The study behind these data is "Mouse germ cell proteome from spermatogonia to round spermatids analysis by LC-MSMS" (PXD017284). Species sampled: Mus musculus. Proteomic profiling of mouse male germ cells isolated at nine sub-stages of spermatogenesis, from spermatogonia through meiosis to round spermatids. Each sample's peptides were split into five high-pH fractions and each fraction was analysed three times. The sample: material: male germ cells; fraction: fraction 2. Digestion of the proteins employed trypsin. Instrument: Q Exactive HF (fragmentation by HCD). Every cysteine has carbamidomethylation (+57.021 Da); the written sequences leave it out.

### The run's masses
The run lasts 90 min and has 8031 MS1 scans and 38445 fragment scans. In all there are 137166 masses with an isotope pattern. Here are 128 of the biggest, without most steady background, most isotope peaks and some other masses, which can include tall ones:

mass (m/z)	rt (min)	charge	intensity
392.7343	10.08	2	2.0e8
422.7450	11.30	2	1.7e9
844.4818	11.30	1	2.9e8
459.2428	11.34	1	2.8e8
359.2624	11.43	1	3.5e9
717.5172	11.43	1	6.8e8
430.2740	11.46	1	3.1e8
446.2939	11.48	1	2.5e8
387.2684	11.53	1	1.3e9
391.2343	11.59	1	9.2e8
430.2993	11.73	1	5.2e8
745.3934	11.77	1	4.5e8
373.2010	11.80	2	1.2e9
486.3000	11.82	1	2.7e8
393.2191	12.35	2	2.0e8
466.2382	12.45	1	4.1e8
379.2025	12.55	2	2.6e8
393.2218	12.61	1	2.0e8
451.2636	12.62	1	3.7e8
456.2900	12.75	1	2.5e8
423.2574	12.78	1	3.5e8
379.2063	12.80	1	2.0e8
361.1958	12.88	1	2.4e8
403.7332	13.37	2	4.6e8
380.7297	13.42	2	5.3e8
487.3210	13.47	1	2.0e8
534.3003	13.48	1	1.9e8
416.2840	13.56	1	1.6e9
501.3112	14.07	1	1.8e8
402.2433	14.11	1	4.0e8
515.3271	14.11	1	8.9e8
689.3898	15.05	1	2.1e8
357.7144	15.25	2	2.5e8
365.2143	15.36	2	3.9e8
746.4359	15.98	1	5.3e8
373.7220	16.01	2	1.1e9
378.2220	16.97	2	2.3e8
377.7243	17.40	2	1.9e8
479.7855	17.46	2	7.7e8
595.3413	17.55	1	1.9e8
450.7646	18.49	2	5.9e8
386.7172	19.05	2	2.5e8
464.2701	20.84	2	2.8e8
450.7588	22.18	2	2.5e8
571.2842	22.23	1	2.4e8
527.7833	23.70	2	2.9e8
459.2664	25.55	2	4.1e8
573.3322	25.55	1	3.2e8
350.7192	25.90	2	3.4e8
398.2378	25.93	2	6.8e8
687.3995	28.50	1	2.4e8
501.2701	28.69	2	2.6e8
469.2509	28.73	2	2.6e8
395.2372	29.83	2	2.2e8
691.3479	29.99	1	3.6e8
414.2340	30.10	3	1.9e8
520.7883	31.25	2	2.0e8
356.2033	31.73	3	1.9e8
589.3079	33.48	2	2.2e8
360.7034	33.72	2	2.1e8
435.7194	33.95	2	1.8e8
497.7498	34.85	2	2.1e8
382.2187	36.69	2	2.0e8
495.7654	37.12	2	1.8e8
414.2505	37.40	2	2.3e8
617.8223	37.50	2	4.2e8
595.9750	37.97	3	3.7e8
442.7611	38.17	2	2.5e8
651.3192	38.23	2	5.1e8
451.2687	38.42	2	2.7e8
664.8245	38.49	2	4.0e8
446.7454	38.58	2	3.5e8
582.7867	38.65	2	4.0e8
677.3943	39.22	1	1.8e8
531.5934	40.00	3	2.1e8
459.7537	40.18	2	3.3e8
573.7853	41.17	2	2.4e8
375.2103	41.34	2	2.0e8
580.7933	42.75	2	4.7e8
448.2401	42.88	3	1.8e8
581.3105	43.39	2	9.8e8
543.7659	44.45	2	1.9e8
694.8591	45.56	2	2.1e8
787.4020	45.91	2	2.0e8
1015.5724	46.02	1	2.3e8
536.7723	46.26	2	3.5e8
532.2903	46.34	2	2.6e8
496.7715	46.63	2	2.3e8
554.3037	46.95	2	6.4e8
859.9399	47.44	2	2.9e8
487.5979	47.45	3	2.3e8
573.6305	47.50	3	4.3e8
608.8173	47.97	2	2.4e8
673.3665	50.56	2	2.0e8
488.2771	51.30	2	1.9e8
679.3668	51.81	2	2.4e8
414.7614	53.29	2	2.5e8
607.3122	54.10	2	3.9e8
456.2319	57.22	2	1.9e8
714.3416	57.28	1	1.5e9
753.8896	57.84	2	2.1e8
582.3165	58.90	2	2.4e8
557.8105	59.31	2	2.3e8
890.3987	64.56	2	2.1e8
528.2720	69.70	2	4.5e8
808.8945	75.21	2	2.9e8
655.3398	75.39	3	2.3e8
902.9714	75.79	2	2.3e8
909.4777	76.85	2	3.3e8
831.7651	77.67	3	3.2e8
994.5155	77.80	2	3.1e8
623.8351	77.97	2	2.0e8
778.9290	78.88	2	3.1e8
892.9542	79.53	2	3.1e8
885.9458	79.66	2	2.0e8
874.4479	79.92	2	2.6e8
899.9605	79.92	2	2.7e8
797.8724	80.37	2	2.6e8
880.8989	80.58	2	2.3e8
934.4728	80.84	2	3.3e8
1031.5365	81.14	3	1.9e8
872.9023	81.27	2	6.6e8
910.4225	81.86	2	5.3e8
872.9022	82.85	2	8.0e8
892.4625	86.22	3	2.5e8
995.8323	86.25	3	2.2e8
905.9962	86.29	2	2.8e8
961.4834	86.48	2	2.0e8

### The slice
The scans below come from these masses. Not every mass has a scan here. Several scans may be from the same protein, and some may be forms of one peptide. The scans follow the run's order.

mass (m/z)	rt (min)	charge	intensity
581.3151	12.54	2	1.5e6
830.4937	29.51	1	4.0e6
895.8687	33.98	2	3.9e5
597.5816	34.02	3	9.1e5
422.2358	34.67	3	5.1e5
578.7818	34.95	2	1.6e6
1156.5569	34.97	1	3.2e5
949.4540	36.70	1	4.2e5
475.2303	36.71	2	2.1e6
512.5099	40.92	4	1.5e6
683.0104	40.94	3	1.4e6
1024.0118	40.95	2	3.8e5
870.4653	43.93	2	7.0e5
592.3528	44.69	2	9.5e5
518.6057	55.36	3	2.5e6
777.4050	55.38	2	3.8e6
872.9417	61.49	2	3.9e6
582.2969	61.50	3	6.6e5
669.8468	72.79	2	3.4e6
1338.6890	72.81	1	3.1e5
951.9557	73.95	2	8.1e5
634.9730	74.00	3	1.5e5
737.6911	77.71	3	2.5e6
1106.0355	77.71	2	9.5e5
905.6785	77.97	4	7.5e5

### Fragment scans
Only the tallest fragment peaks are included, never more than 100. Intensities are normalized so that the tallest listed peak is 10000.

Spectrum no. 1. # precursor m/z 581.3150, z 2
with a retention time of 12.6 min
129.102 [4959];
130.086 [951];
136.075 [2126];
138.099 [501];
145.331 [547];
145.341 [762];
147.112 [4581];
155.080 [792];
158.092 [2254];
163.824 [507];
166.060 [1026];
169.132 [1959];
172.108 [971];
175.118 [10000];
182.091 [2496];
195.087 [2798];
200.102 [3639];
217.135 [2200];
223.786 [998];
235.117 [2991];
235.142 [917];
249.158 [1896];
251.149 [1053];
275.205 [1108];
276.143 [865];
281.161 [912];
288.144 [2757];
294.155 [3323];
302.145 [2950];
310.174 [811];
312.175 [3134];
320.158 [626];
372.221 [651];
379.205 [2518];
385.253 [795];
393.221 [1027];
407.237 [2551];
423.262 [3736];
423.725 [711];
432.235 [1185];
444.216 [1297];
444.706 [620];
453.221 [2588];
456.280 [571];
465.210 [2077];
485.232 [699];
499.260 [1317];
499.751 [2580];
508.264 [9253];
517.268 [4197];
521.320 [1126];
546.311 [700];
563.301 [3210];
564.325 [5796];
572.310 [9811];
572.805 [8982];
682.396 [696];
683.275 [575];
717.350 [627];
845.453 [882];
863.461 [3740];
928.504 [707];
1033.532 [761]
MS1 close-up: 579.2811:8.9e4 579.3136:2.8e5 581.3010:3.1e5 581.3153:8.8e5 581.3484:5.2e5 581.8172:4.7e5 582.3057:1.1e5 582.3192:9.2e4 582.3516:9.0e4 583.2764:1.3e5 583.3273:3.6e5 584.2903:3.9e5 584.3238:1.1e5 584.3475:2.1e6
First choice: unknown

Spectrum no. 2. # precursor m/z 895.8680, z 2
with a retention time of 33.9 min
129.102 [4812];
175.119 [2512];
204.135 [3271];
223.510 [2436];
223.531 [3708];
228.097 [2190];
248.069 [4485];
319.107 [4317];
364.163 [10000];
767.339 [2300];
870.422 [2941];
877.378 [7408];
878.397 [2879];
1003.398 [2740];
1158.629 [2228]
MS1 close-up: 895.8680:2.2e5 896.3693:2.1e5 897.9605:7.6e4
First choice: SCASPVWHCDQVCGK [0.90]
Protein: Nuclear transcription factor, X-box binding-like 1 (Nfxl1, E9Q8I7)
Annotated peaks: 129.102 -> y1-H2O, 204.135 -> y2, 248.069 -> b2, 319.107 -> b3, 364.163 -> y3, 1003.398 -> y8

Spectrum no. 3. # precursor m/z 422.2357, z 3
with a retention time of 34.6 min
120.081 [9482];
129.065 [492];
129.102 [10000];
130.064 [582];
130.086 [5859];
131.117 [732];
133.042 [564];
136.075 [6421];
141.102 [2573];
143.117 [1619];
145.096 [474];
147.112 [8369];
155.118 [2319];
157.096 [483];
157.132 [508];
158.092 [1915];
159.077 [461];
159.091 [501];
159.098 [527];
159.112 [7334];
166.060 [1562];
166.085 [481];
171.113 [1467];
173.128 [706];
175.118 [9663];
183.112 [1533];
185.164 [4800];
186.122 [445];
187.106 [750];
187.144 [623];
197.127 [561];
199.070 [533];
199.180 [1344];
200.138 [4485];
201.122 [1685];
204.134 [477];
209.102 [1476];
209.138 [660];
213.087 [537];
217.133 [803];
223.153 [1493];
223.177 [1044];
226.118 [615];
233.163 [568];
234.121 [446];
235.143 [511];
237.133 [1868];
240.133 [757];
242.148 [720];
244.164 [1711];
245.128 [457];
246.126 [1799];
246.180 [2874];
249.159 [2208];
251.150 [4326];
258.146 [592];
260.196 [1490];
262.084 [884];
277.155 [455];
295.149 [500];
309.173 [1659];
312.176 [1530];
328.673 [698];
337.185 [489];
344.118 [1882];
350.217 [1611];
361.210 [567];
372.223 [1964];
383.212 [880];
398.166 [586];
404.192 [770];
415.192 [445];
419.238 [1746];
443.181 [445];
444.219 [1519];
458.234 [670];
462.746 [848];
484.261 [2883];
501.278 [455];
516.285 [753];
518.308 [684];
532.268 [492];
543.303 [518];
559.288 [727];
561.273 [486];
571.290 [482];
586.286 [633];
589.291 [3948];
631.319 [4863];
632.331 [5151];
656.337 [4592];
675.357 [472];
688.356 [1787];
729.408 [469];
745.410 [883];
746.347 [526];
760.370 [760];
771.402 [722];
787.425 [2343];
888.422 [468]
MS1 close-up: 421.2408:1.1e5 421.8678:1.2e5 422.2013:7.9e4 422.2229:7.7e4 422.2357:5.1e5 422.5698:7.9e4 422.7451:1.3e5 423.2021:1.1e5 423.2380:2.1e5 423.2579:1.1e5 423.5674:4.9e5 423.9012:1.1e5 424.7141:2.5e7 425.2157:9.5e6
First choice: NIIHVVGGNDVK [0.99]
Protein: Protein mono-ADP-ribosyltransferase PARP14 (Parp14, Q2EMV9)
Annotated peaks: 129.102 -> y1-H2O, 130.086 -> y1-NH3, 147.112 -> y1, 200.138 -> a2, 246.180 -> y2, 295.149 -> y6++, 462.746 -> y9++, 532.268 -> y5, 589.291 -> y6, 688.356 -> y7, 787.425 -> y8
Probably mixed in: TCIQEFTAHR [z=3] - 175.118 -> y1, 262.084 -> b2, 312.176 -> y2, 383.212 -> y3, 484.261 -> y4, 760.370 -> y6, 888.422 -> y7

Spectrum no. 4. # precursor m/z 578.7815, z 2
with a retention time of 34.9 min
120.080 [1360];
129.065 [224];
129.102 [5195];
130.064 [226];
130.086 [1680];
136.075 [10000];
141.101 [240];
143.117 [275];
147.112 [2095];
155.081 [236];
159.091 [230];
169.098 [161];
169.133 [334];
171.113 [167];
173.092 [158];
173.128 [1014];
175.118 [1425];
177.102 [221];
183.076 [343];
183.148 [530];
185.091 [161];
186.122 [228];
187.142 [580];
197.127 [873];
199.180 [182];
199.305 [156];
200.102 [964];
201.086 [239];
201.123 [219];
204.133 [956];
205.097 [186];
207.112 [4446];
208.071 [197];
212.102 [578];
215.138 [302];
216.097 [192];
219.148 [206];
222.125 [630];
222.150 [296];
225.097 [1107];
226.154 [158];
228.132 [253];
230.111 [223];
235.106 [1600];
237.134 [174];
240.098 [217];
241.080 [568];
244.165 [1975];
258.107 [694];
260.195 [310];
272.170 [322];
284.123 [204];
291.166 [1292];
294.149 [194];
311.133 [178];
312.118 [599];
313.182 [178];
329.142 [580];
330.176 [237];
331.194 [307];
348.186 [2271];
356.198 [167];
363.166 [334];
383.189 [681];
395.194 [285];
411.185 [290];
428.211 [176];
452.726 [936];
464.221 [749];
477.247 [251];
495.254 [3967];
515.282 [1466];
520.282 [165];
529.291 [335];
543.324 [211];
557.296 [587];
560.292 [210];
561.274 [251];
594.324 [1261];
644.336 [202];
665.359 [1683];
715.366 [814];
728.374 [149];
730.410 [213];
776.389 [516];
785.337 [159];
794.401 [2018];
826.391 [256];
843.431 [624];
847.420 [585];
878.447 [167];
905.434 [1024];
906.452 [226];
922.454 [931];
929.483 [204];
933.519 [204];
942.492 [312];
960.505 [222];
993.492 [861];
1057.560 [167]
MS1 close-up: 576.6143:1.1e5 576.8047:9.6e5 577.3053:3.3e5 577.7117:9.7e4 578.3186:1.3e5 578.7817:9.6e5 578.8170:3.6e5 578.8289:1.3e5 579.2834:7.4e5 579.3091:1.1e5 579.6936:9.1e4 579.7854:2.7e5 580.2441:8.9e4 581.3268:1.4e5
First choice: YAQEAVFGSGK [0.99]
Protein: E3 ubiquitin-protein ligase RNF216 (Rnf216, P58283)
Annotated peaks: 120.080 -> Imm-F, 129.102 -> y1-H2O, 130.086 -> y1-NH3, 136.075 -> Imm-Y, 143.117 -> internal AV-CO, 147.112 -> y1, 171.113 -> internal AV, 173.092 -> internal EA-CO, 177.102 -> internal FG-CO, 183.076 -> internal EA-H2O, 186.122 -> y2-H2O, 200.102 -> internal AQ, 201.086 -> internal EA, 204.133 -> y2, 205.097 -> internal FG, 207.112 -> a2, 230.111 -> internal QE-CO, 235.106 -> b2, 240.098 -> internal QE-H2O, 258.107 -> internal QE, 291.166 -> y3, 311.133 -> internal AQE-H2O, 329.142 -> internal AQE, 330.176 -> y4-H2O, 348.186 -> y4, 363.166 -> b3, 428.211 -> internal QEAV, 452.726 -> y9-H2O++, 477.247 -> y5-H2O, 495.254 -> y5, 594.324 -> y6, 665.359 -> y7, 776.389 -> y8-H2O, 794.401 -> y8, 905.434 -> y9-NH3, 922.454 -> y9, 993.492 -> y10

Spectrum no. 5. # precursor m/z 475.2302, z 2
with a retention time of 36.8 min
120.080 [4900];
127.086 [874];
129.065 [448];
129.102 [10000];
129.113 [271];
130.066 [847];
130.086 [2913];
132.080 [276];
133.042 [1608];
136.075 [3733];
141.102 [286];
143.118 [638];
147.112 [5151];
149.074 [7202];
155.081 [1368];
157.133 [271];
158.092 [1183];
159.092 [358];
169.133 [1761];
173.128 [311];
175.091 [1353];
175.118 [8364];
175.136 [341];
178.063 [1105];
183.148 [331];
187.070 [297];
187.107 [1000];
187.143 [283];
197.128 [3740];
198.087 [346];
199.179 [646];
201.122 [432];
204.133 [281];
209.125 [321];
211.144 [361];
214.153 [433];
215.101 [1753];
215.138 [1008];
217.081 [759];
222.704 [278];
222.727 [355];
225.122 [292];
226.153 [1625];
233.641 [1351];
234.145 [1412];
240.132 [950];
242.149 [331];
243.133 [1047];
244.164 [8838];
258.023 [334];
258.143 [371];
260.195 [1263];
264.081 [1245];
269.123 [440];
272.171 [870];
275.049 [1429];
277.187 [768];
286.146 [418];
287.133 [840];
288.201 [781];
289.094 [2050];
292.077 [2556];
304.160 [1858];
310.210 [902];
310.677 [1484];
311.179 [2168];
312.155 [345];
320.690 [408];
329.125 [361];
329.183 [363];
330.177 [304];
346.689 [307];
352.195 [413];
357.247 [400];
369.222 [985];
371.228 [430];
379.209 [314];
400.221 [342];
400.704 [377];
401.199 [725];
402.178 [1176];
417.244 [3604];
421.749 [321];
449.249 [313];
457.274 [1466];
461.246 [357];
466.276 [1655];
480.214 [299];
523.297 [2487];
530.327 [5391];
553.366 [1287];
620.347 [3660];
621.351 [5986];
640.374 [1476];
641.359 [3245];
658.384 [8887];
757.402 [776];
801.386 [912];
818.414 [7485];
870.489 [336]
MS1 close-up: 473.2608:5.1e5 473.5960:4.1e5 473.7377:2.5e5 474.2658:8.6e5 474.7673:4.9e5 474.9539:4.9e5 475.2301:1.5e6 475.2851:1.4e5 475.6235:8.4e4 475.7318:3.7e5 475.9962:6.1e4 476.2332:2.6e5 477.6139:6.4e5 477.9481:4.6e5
First choice: MCQLLER [0.99]
Protein: F-box/LRR-repeat protein 19 (Fbxl19, Q6PB97)
Annotated peaks: 129.113 -> Imm-R, 133.042 -> Imm-C(cam), 158.092 -> y1-NH3, 175.118 -> y1, 264.081 -> a2, 286.146 -> y2-H2O, 287.133 -> y2-NH3, 292.077 -> b2, 304.160 -> y2, 320.690 -> y5-H2O++, 400.221 -> y3-NH3, 400.704 -> y6-H2O++, 401.199 -> y6-NH3++, 402.178 -> internal CQL, 417.244 -> y3, 530.327 -> y4, 640.374 -> y5-H2O, 641.359 -> y5-NH3, 658.384 -> y5, 801.386 -> y6-NH3, 818.414 -> y6
Probably mixed in: LKEKEELPVIPK [z=3] - 147.112 -> y1, 244.164 -> y2, 357.247 -> y3, 371.228 -> b3, 553.366 -> y5, 757.402 -> b6, 870.489 -> b7

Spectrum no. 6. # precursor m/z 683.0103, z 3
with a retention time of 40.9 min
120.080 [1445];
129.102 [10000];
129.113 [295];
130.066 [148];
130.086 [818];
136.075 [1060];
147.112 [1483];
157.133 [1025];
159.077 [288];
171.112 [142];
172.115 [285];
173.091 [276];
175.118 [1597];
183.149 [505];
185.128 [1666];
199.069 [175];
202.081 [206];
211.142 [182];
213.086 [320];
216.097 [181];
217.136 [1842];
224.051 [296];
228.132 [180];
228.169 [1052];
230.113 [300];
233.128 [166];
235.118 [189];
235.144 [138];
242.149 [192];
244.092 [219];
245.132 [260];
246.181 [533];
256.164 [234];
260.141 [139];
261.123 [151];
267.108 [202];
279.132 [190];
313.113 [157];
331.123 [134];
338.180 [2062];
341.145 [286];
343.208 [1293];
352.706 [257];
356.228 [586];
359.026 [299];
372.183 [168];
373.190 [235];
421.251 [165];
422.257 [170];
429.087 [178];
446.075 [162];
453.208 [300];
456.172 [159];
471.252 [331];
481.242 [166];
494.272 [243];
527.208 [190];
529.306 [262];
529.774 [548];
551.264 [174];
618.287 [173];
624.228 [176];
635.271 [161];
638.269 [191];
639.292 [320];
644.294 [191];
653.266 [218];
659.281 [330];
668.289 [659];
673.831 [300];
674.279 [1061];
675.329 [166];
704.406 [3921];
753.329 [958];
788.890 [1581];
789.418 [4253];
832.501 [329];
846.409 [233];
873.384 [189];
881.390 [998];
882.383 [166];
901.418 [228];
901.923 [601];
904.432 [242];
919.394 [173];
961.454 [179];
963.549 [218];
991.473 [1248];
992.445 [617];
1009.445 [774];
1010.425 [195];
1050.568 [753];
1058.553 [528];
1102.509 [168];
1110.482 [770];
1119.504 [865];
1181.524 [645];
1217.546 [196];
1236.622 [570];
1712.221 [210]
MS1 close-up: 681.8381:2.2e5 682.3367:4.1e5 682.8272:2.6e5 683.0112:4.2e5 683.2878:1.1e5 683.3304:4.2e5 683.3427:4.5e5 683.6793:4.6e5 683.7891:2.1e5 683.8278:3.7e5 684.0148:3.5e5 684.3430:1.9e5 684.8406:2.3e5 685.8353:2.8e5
First choice: VKQDPDQGESMKPLTFAR [0.99]
Protein: Glycosyltransferase 8 domain-containing protein 1 (Glt8d1, Q6NSU3)
Annotated peaks: 120.080 -> Imm-F, 129.113 -> Imm-R, 175.118 -> y1, 211.142 -> b2-NH3, 228.169 -> b2, 341.145 -> internal QDP, 352.706 -> y6++, 356.228 -> b3, 372.183 -> internal KQD, 456.172 -> internal QDPD, 471.252 -> b4, 494.272 -> y4, 527.208 -> internal PDQGE, 704.406 -> y6, 788.890 -> y14++, 832.501 -> y7, 846.409 -> y15++, 901.418 -> y16-H2O++, 901.923 -> y16-NH3++, 963.549 -> y8, 1050.568 -> y9, 1236.622 -> y11
Probably mixed in: LAATQQNWDYR [z=2] - 185.128 -> b2, 256.164 -> b3, 338.180 -> y2, 453.208 -> y3, 753.329 -> y5, 881.390 -> y6, 1009.445 -> y7, 1181.524 -> y9

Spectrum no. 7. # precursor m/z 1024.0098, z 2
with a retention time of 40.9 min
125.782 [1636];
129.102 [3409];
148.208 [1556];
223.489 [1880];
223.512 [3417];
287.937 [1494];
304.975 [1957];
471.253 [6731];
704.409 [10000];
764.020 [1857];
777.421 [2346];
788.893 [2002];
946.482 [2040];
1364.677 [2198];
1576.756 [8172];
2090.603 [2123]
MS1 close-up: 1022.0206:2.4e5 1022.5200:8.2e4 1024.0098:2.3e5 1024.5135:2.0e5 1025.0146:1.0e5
The same neutral mass as scan 6, in a different charge state and at about the same time. Shared peaks include that scan's b4, y6 and y14++.
First choice: VKQDPDQGESMKPLTFAR [0.60]
Protein: Glycosyltransferase 8 domain-containing protein 1 (Glt8d1, Q6NSU3), if the peptide is right
Annotated peaks: 471.253 -> b4, 704.409 -> y6, 788.893 -> y14++, 1364.677 -> y12, 1576.756 -> y14

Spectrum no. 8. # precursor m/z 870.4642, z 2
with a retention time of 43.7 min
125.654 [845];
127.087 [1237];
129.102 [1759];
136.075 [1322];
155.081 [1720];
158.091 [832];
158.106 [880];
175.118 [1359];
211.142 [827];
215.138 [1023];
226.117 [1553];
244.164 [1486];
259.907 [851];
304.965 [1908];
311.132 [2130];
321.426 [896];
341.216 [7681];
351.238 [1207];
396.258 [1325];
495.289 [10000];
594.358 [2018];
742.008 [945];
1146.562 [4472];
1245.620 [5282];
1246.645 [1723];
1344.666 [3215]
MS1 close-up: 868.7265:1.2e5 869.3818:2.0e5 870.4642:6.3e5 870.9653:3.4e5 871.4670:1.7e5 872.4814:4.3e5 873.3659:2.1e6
First choice: KGPLPAGPTPDDVPGPPK [0.90]
Protein: F-box/LRR-repeat protein 19 (Fbxl19, Q6PB97)
Annotated peaks: 127.087 -> internal GP-CO, 129.102 -> y1-H2O, 155.081 -> internal GP, 211.142 -> internal PL, 226.117 -> internal PAG, 244.164 -> y2, 341.216 -> y3, 396.258 -> b4, 495.289 -> y5, 594.358 -> y6, 1146.562 -> b12, 1344.666 -> y14

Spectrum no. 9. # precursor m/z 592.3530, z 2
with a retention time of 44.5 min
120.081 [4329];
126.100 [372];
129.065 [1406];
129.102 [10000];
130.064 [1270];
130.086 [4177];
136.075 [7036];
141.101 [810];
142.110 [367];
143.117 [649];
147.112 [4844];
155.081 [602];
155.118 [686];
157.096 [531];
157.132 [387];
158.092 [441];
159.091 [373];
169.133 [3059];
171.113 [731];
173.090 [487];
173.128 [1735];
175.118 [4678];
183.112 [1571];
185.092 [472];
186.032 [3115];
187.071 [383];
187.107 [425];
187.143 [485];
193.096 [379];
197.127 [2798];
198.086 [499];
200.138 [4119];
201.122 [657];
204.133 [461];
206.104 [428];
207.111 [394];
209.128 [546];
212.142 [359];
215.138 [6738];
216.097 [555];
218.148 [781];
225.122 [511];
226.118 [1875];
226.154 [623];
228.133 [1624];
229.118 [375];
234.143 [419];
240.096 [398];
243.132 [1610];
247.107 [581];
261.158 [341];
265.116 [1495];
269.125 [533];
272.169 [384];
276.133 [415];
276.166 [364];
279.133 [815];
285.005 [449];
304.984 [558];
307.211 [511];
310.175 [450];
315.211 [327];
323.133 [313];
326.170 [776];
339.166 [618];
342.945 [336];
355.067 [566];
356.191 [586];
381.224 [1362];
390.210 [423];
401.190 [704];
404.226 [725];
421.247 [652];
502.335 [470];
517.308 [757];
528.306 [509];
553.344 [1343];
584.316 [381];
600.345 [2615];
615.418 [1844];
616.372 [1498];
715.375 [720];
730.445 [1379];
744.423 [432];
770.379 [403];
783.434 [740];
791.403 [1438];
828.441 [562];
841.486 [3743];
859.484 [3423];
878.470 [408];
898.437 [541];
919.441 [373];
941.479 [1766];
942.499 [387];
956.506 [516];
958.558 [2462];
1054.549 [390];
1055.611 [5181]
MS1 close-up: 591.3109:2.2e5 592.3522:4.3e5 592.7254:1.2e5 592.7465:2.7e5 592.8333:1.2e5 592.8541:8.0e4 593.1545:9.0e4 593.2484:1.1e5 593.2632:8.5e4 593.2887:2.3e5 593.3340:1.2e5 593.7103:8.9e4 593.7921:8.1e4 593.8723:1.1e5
First choice: KPVEDIILTR [0.99]
Protein: Gamma-tubulin complex component 2 (Tubgcp2, Q921G8)
Annotated peaks: 158.092 -> y1-NH3, 175.118 -> y1, 209.128 -> b2-NH3, 226.154 -> b2, 276.166 -> y2, 307.211 -> b3-H2O, 326.170 -> internal PVE, 421.247 -> y7-H2O++, 502.335 -> y4, 528.306 -> y9++, 615.418 -> y5, 730.445 -> y6, 841.486 -> y7-H2O, 859.484 -> y7, 958.558 -> y8, 1055.611 -> y9

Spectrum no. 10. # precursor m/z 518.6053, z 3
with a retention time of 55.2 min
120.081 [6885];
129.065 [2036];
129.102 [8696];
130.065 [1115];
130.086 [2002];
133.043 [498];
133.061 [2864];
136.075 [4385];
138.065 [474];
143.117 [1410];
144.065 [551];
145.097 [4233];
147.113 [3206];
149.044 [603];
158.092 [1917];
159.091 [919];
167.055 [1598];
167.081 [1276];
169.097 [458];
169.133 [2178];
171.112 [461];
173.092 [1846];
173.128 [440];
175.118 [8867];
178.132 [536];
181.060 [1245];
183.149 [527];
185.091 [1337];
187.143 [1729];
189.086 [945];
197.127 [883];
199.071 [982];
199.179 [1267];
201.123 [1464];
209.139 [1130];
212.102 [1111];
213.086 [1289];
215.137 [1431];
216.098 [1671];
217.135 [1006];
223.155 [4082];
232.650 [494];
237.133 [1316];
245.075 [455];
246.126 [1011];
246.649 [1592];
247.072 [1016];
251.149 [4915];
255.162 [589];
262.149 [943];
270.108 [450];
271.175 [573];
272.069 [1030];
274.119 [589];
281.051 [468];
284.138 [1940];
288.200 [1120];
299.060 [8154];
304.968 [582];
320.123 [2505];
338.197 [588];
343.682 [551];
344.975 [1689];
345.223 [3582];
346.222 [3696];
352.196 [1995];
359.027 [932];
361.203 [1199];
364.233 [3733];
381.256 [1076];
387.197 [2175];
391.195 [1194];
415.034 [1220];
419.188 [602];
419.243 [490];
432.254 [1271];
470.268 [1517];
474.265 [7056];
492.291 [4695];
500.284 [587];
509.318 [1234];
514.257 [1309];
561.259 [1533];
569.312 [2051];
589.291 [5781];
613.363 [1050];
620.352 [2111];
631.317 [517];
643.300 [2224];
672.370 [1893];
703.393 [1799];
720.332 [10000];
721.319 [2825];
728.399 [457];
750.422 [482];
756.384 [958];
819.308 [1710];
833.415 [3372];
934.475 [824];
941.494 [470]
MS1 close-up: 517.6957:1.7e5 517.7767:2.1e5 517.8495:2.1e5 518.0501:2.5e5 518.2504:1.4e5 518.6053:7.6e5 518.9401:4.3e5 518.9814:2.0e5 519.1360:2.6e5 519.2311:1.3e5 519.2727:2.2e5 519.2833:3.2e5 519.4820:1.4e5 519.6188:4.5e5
First choice: HILQQTLMDEGLR [0.99]
Protein: NGFI-A-binding protein 2 (Nab2, Q61127)
Annotated peaks: 158.092 -> y1-NH3, 175.118 -> y1, 223.155 -> a2, 246.649 -> b4++, 251.149 -> b2, 271.175 -> y2-NH3, 288.200 -> y2, 345.223 -> y3, 346.222 -> b3-H2O, 352.196 -> b6-H2O++, 361.203 -> b6++, 364.233 -> b3, 474.265 -> y4, 492.291 -> b4, 589.291 -> y5, 620.352 -> b5, 720.332 -> y6, 833.415 -> y7
Probably mixed in: RELDELKPWIEK [z=3] - 147.113 -> y1, 514.257 -> b4, 643.300 -> b5, 672.370 -> y5, 756.384 -> b6

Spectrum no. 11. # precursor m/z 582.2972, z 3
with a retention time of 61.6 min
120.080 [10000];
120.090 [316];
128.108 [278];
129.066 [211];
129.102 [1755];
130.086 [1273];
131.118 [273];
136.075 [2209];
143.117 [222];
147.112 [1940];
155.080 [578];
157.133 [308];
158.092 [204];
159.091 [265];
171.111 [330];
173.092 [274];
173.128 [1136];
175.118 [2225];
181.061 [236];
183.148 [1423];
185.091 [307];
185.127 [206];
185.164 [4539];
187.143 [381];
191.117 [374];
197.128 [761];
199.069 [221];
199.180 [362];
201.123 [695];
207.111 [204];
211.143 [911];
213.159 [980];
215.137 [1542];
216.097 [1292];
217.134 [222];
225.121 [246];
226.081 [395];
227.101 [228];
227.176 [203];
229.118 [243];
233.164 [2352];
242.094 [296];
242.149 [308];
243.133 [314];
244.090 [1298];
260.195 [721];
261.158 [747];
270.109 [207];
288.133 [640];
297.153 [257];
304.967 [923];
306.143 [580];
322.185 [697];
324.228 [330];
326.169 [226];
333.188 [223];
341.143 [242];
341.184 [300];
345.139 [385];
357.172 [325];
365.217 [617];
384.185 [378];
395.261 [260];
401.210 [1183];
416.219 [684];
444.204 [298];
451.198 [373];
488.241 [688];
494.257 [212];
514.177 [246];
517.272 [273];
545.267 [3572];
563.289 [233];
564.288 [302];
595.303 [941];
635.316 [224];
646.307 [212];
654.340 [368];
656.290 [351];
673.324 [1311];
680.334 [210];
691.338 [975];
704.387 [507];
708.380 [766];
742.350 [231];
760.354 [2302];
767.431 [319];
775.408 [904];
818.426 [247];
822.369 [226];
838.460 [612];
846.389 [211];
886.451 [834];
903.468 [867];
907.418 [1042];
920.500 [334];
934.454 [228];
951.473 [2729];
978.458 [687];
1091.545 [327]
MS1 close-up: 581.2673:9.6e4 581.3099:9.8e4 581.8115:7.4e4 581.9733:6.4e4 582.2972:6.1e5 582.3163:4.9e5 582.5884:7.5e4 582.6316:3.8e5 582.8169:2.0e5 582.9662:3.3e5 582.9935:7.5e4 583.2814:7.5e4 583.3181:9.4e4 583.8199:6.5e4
First choice: VTNEPILAFSQGSPER [0.99]
Protein: Delta-1-pyrroline-5-carboxylate dehydrogenase, mitochondrial (Aldh4a1, Q8CHT0)
Annotated peaks: 120.080 -> Imm-F, 158.092 -> y1-NH3, 173.128 -> a2, 175.118 -> y1, 201.123 -> b2, 288.133 -> internal AFS-H2O, 297.153 -> b3-H2O, 306.143 -> internal AFS, 324.228 -> internal PIL, 341.143 -> internal NEP, 345.139 -> internal TNE, 384.185 -> y3-NH3, 395.261 -> internal PILA, 401.210 -> y3, 444.204 -> b4, 488.241 -> y4, 545.267 -> y5, 654.340 -> b6, 656.290 -> y6-NH3, 673.324 -> y6, 742.350 -> y7-H2O, 760.354 -> y7, 767.431 -> b7, 838.460 -> b8, 907.418 -> y8, 978.458 -> y9, 1091.545 -> y10

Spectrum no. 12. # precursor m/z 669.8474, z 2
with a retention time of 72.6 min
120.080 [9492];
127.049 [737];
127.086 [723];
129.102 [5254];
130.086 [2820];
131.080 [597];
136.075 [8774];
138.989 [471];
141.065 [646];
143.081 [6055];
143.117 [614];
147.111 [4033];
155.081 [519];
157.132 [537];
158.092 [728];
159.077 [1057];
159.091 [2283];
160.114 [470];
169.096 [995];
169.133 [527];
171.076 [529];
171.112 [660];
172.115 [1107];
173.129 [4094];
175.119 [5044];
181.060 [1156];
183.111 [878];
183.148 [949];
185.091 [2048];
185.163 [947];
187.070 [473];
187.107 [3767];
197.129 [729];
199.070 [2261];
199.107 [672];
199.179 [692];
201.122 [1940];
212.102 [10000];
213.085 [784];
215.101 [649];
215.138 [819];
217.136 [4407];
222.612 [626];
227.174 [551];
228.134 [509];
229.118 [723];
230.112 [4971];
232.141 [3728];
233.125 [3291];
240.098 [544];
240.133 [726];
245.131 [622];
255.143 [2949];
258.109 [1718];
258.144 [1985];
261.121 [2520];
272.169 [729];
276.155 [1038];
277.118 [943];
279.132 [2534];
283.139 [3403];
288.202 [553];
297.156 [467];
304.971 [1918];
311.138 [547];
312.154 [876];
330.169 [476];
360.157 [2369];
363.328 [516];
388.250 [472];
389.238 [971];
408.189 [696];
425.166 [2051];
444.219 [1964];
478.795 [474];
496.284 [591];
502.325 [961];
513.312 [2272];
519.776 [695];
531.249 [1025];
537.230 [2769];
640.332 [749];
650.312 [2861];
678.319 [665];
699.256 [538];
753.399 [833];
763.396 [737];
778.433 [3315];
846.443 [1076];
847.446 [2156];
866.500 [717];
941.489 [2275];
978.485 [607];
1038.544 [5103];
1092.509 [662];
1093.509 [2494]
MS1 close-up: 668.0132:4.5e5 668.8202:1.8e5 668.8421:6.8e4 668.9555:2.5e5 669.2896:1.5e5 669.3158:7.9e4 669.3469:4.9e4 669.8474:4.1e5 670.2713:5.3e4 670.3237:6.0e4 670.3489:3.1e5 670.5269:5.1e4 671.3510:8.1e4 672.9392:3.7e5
First choice: AASAPYFEILEK [0.99]
Protein: Gamma-tubulin complex component 2 (Tubgcp2, Q921G8)
Annotated peaks: 120.080 -> Imm-F, 129.102 -> y1-H2O, 130.086 -> y1-NH3, 136.075 -> Imm-Y, 143.081 -> b2, 147.111 -> y1, 212.102 -> b3-H2O, 230.112 -> b3, 258.144 -> y2-H2O, 276.155 -> y2, 283.139 -> b4-H2O, 389.238 -> y3, 408.189 -> internal PYF, 502.325 -> y4, 519.776 -> y8++, 537.230 -> internal PYFE, 650.312 -> internal PYFEI, 763.396 -> internal PYFEIL, 778.433 -> y6, 941.489 -> y7, 1038.544 -> y8

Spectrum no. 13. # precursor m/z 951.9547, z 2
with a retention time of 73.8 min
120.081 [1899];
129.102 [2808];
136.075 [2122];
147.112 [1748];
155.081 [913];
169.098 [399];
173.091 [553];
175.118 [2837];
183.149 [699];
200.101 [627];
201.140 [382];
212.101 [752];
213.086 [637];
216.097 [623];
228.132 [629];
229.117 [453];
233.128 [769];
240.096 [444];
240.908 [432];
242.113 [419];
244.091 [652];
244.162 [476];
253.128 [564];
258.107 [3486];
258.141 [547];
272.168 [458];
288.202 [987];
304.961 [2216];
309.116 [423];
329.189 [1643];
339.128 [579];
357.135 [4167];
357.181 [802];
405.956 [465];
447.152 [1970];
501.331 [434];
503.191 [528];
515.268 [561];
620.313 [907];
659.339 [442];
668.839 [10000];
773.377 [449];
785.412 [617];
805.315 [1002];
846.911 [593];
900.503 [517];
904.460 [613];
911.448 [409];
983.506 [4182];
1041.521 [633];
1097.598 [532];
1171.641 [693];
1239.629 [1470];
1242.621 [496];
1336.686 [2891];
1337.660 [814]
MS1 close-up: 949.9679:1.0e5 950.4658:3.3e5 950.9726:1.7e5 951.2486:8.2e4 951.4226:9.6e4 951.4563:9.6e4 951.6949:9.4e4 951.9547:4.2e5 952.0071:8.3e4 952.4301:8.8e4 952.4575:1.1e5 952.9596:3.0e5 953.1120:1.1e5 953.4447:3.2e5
First choice: [-17.0265]-QVPGSDPPTHEFLWGPR [0.99]
Protein: MAGE family member B6B1 (Mageb6b2, A2AHM1)
Annotated peaks: 120.081 -> Imm-F, 175.118 -> y1, 242.113 -> internal PGS, 272.168 -> y2, 329.189 -> y3, 515.268 -> y4, 620.313 -> y10++, 668.839 -> y11++, 846.911 -> y15++, 904.460 -> y7, 1041.521 -> y8, 1239.629 -> y10, 1336.686 -> y11

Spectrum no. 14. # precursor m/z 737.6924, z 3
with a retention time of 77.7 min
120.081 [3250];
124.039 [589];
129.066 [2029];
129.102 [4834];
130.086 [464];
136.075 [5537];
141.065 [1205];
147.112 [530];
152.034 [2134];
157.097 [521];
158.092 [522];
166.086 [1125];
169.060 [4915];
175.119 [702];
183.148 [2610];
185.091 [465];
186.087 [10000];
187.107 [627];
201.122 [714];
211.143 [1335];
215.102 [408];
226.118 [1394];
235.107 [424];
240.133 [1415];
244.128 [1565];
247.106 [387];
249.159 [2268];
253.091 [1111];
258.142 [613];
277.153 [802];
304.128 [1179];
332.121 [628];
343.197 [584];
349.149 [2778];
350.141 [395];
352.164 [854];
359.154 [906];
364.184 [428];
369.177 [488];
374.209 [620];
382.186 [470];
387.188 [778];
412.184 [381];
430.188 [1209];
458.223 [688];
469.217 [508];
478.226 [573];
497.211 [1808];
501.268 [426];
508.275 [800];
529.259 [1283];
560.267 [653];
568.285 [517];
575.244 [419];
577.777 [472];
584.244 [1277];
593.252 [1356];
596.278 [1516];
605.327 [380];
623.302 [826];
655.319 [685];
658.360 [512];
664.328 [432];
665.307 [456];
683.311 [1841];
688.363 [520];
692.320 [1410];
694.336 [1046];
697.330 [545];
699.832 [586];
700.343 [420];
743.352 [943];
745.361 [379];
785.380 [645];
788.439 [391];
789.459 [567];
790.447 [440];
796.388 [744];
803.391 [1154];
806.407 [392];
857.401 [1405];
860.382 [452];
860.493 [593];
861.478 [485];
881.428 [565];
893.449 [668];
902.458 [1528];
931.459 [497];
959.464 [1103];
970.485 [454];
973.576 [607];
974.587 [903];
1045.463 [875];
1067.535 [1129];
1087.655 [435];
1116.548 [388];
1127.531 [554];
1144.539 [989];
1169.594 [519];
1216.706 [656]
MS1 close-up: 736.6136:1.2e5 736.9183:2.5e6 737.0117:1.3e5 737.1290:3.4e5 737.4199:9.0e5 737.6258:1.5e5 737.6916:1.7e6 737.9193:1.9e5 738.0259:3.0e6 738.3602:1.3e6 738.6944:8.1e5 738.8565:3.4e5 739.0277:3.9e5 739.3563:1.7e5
First choice: GQYISPFHDVPIYADKDVF [0.99]
Protein: Inorganic pyrophosphatase (Ppa1, Q9D819)
Annotated peaks: 120.081 -> Imm-F, 136.075 -> Imm-Y, 158.092 -> a2, 166.086 -> y1, 169.060 -> b2-NH3, 186.087 -> b2, 332.121 -> b3-NH3, 343.197 -> internal KDV, 349.149 -> b3, 359.154 -> internal DKD, 364.184 -> internal YIS, 374.209 -> internal PIY, 382.186 -> internal PFH, 458.223 -> internal DKDV, 469.217 -> internal SPFH, 478.226 -> internal YADK, 497.211 -> internal PFHD, 508.275 -> y4, 560.267 -> internal PIYAD, 596.278 -> internal PFHDV, 623.302 -> y5, 688.363 -> internal PIYADK, 694.336 -> y6, 857.401 -> y7, 970.485 -> y8, 1045.463 -> b9, 1067.535 -> y9, 1116.548 -> a10, 1144.539 -> b10

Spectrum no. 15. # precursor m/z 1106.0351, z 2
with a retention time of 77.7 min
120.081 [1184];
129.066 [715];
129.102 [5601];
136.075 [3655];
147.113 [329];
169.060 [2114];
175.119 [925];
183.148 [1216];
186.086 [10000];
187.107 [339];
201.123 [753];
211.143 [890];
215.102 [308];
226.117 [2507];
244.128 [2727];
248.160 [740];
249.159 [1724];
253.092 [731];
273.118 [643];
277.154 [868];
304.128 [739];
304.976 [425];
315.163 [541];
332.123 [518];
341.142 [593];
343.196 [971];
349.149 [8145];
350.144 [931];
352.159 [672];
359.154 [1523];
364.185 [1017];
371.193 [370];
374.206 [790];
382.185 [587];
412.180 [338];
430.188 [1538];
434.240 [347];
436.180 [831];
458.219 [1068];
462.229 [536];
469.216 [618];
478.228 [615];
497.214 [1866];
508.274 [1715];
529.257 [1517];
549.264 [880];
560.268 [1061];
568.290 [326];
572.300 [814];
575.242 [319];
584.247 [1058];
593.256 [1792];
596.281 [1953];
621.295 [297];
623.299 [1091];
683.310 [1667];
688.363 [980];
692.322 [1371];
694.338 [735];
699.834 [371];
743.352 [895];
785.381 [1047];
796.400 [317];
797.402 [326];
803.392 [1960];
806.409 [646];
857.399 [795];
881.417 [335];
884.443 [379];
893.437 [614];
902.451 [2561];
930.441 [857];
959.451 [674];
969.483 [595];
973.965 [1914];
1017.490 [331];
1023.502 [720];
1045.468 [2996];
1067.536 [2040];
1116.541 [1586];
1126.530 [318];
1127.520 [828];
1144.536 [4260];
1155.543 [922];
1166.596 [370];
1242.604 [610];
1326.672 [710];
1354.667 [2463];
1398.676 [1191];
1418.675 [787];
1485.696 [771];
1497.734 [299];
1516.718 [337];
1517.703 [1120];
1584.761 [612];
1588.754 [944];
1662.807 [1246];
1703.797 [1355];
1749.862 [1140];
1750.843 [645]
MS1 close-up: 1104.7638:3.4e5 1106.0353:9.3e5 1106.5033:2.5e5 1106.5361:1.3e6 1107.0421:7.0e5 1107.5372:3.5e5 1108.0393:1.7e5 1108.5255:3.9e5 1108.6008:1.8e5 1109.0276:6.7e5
The same neutral mass as scan 14, in a different charge state and at about the same time. The peaks in common include that scan's b3, b9, b10, y4, y5, y6, y7 and y9.
First choice: GQYISPFHDVPIYADKDVF [0.99]
Protein: Inorganic pyrophosphatase (Ppa1, Q9D819)
Annotated peaks: 120.081 -> Imm-F, 136.075 -> Imm-Y, 169.060 -> b2-NH3, 183.148 -> internal PI-CO, 186.086 -> b2, 187.107 -> internal DV-CO, 201.123 -> internal IS, 211.143 -> internal PI, 215.102 -> internal DV, 244.128 -> internal DK, 249.159 -> internal YI-CO, 253.092 -> internal HD, 277.154 -> internal YI, 315.163 -> internal ADK, 332.123 -> b3-NH3, 343.196 -> internal KDV, 349.149 -> b3, 352.159 -> internal HDV, 359.154 -> internal DKD, 364.185 -> internal YIS, 374.206 -> internal PIY, 382.185 -> internal PFH, 430.188 -> internal ADKD, 434.240 -> a4, 458.219 -> internal DKDV, 462.229 -> b4, 469.216 -> internal SPFH, 478.228 -> internal YADK, 497.214 -> internal PFHD, 508.274 -> y4, 549.264 -> b5, 560.268 -> internal PIYAD, 596.281 -> internal PFHDV, 621.295 -> b11++, 623.299 -> y5, 688.363 -> internal PIYADK, 694.338 -> y6, 857.399 -> y7, 902.451 -> a8, 930.441 -> b8, 973.965 -> b17++, 1023.502 -> b18++, 1045.468 -> b9, 1067.536 -> y9, 1116.541 -> a10, 1126.530 -> b10-H2O, 1127.520 -> b10-NH3, 1144.536 -> b10, 1166.596 -> y10, 1326.672 -> a12, 1354.667 -> b12, 1418.675 -> y12, 1662.807 -> y14, 1703.797 -> b15

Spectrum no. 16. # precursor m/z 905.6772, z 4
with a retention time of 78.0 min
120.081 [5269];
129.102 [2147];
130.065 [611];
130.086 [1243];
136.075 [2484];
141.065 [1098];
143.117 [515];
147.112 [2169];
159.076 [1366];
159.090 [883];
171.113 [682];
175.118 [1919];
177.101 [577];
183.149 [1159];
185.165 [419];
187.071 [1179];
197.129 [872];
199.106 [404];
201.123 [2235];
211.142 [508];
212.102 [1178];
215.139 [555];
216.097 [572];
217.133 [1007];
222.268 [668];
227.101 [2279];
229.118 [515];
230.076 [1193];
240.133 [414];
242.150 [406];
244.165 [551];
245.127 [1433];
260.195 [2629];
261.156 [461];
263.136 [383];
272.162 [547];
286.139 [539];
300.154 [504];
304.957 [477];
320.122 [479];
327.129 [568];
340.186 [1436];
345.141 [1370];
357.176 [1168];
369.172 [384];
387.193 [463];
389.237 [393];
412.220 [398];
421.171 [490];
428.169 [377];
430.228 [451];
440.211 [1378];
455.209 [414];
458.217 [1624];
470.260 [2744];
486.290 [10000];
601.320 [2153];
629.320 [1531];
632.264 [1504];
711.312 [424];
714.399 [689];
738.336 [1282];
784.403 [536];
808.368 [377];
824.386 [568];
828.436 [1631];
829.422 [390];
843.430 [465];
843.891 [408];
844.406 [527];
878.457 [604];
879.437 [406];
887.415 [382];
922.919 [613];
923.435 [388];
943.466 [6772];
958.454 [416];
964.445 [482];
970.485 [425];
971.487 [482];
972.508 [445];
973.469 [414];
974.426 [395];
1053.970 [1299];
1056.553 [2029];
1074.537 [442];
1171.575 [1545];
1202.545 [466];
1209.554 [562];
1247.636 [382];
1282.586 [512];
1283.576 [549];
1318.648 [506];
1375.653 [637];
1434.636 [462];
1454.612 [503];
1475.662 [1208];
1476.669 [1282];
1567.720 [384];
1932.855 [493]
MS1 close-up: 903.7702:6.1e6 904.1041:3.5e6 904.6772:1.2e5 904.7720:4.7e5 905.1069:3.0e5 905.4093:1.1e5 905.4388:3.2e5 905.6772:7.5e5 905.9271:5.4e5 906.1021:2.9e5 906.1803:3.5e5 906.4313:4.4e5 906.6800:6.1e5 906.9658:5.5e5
First choice: ADIGTPSNFQHIGHVGWDPNTGFDLN[+0.9840]NLDPELK [0.75] or ADIGTPSNFQHIGHVGWDPNTGFDLNN[+0.9840]LDPELK [0.20]
The doubt is over which residue is modified.
Protein: Actin nucleation-promoting factor WASL (Wasl, Q91YD9)
Annotated peaks, assuming the first: 120.081 -> Imm-F, 129.102 -> y1-H2O, 130.086 -> y1-NH3, 143.117 -> internal IG-CO, 147.112 -> y1, 159.076 -> a2, 159.090 -> Imm-W, 171.113 -> internal IG, 187.071 -> b2, 199.106 -> internal TP, 201.123 -> internal DI-CO, 212.102 -> internal PN, 216.097 -> internal NT, 227.101 -> internal PE, 229.118 -> internal DI, 230.076 -> internal N[+0.9840]N, 260.195 -> y2, 272.162 -> a3, 286.139 -> internal DIG, 300.154 -> b3, 320.122 -> internal GFD, 327.129 -> internal DPN, 340.186 -> internal PEL, 357.176 -> b4, 389.237 -> y3, 421.171 -> internal TGFD, 430.228 -> a5, 440.211 -> b5-H2O, 455.209 -> internal LDPE, 458.217 -> b5, 486.290 -> y4, 601.320 -> y5, 632.264 -> internal PNTGFD, 711.312 -> internal PSNFQH, 714.399 -> y6, 738.336 -> b8-H2O, 828.436 -> y7, 844.406 -> y15++, 943.466 -> y8, 1056.553 -> y9, 1171.575 -> y10, 1282.586 -> b24++, 1318.648 -> y11, 1567.720 -> b29++

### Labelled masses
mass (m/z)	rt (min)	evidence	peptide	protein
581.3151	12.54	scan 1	unknown	-
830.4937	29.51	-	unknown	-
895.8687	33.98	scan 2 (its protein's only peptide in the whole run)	SCASPVWHCDQVCGK	Nfxl1 (rests on one peptide)
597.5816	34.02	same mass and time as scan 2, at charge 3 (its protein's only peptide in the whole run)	SCASPVWHCDQVCGK	Nfxl1 (rests on one peptide)
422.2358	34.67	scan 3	NIIHVVGGNDVK	Parp14
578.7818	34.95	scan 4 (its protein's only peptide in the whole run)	YAQEAVFGSGK	Rnf216 (rests on one peptide)
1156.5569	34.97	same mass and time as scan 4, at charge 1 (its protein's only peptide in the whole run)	YAQEAVFGSGK	Rnf216 (rests on one peptide)
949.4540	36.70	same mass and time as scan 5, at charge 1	MCQLLER	Fbxl19
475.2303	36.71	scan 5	MCQLLER	Fbxl19
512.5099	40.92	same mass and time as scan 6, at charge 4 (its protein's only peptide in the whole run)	VKQDPDQGESMKPLTFAR	Glt8d1 (rests on one peptide)
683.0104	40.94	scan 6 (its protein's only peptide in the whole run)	VKQDPDQGESMKPLTFAR	Glt8d1 (rests on one peptide)
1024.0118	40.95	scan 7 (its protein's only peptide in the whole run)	VKQDPDQGESMKPLTFAR (uncertain)	Glt8d1, if the peptide is right (rests on one peptide)
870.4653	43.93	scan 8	KGPLPAGPTPDDVPGPPK	Fbxl19
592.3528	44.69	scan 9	KPVEDIILTR	Tubgcp2
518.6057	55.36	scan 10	HILQQTLMDEGLR	Nab2
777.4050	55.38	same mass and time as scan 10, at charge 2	HILQQTLMDEGLR	Nab2
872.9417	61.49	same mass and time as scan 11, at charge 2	VTNEPILAFSQGSPER	Aldh4a1
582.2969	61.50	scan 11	VTNEPILAFSQGSPER	Aldh4a1
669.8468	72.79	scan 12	AASAPYFEILEK	Tubgcp2
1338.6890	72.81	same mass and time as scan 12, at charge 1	AASAPYFEILEK	Tubgcp2
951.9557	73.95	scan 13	[-17.0265]-QVPGSDPPTHEFLWGPR	Mageb6b2
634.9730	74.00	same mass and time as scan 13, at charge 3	[-17.0265]-QVPGSDPPTHEFLWGPR	Mageb6b2
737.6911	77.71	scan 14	GQYISPFHDVPIYADKDVF	Ppa1
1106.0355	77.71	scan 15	GQYISPFHDVPIYADKDVF	Ppa1
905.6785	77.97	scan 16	ADIGTPSNFQHIGHVGWDPNTGFDLN[+0.9840]NLDPELK (site uncertain)	Wasl

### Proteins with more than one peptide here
- Scans 5 and 8: 2 peptides of F-box/LRR-repeat protein 19 (Fbxl19, Q6PB97). These scans cover residues 176-193 and 293-299 of its 674 residues.
- Scans 9 and 12: 2 peptides of Gamma-tubulin complex component 2 (Tubgcp2, Q921G8). These scans cover residues 382-393 and 541-550 of its 905 residues.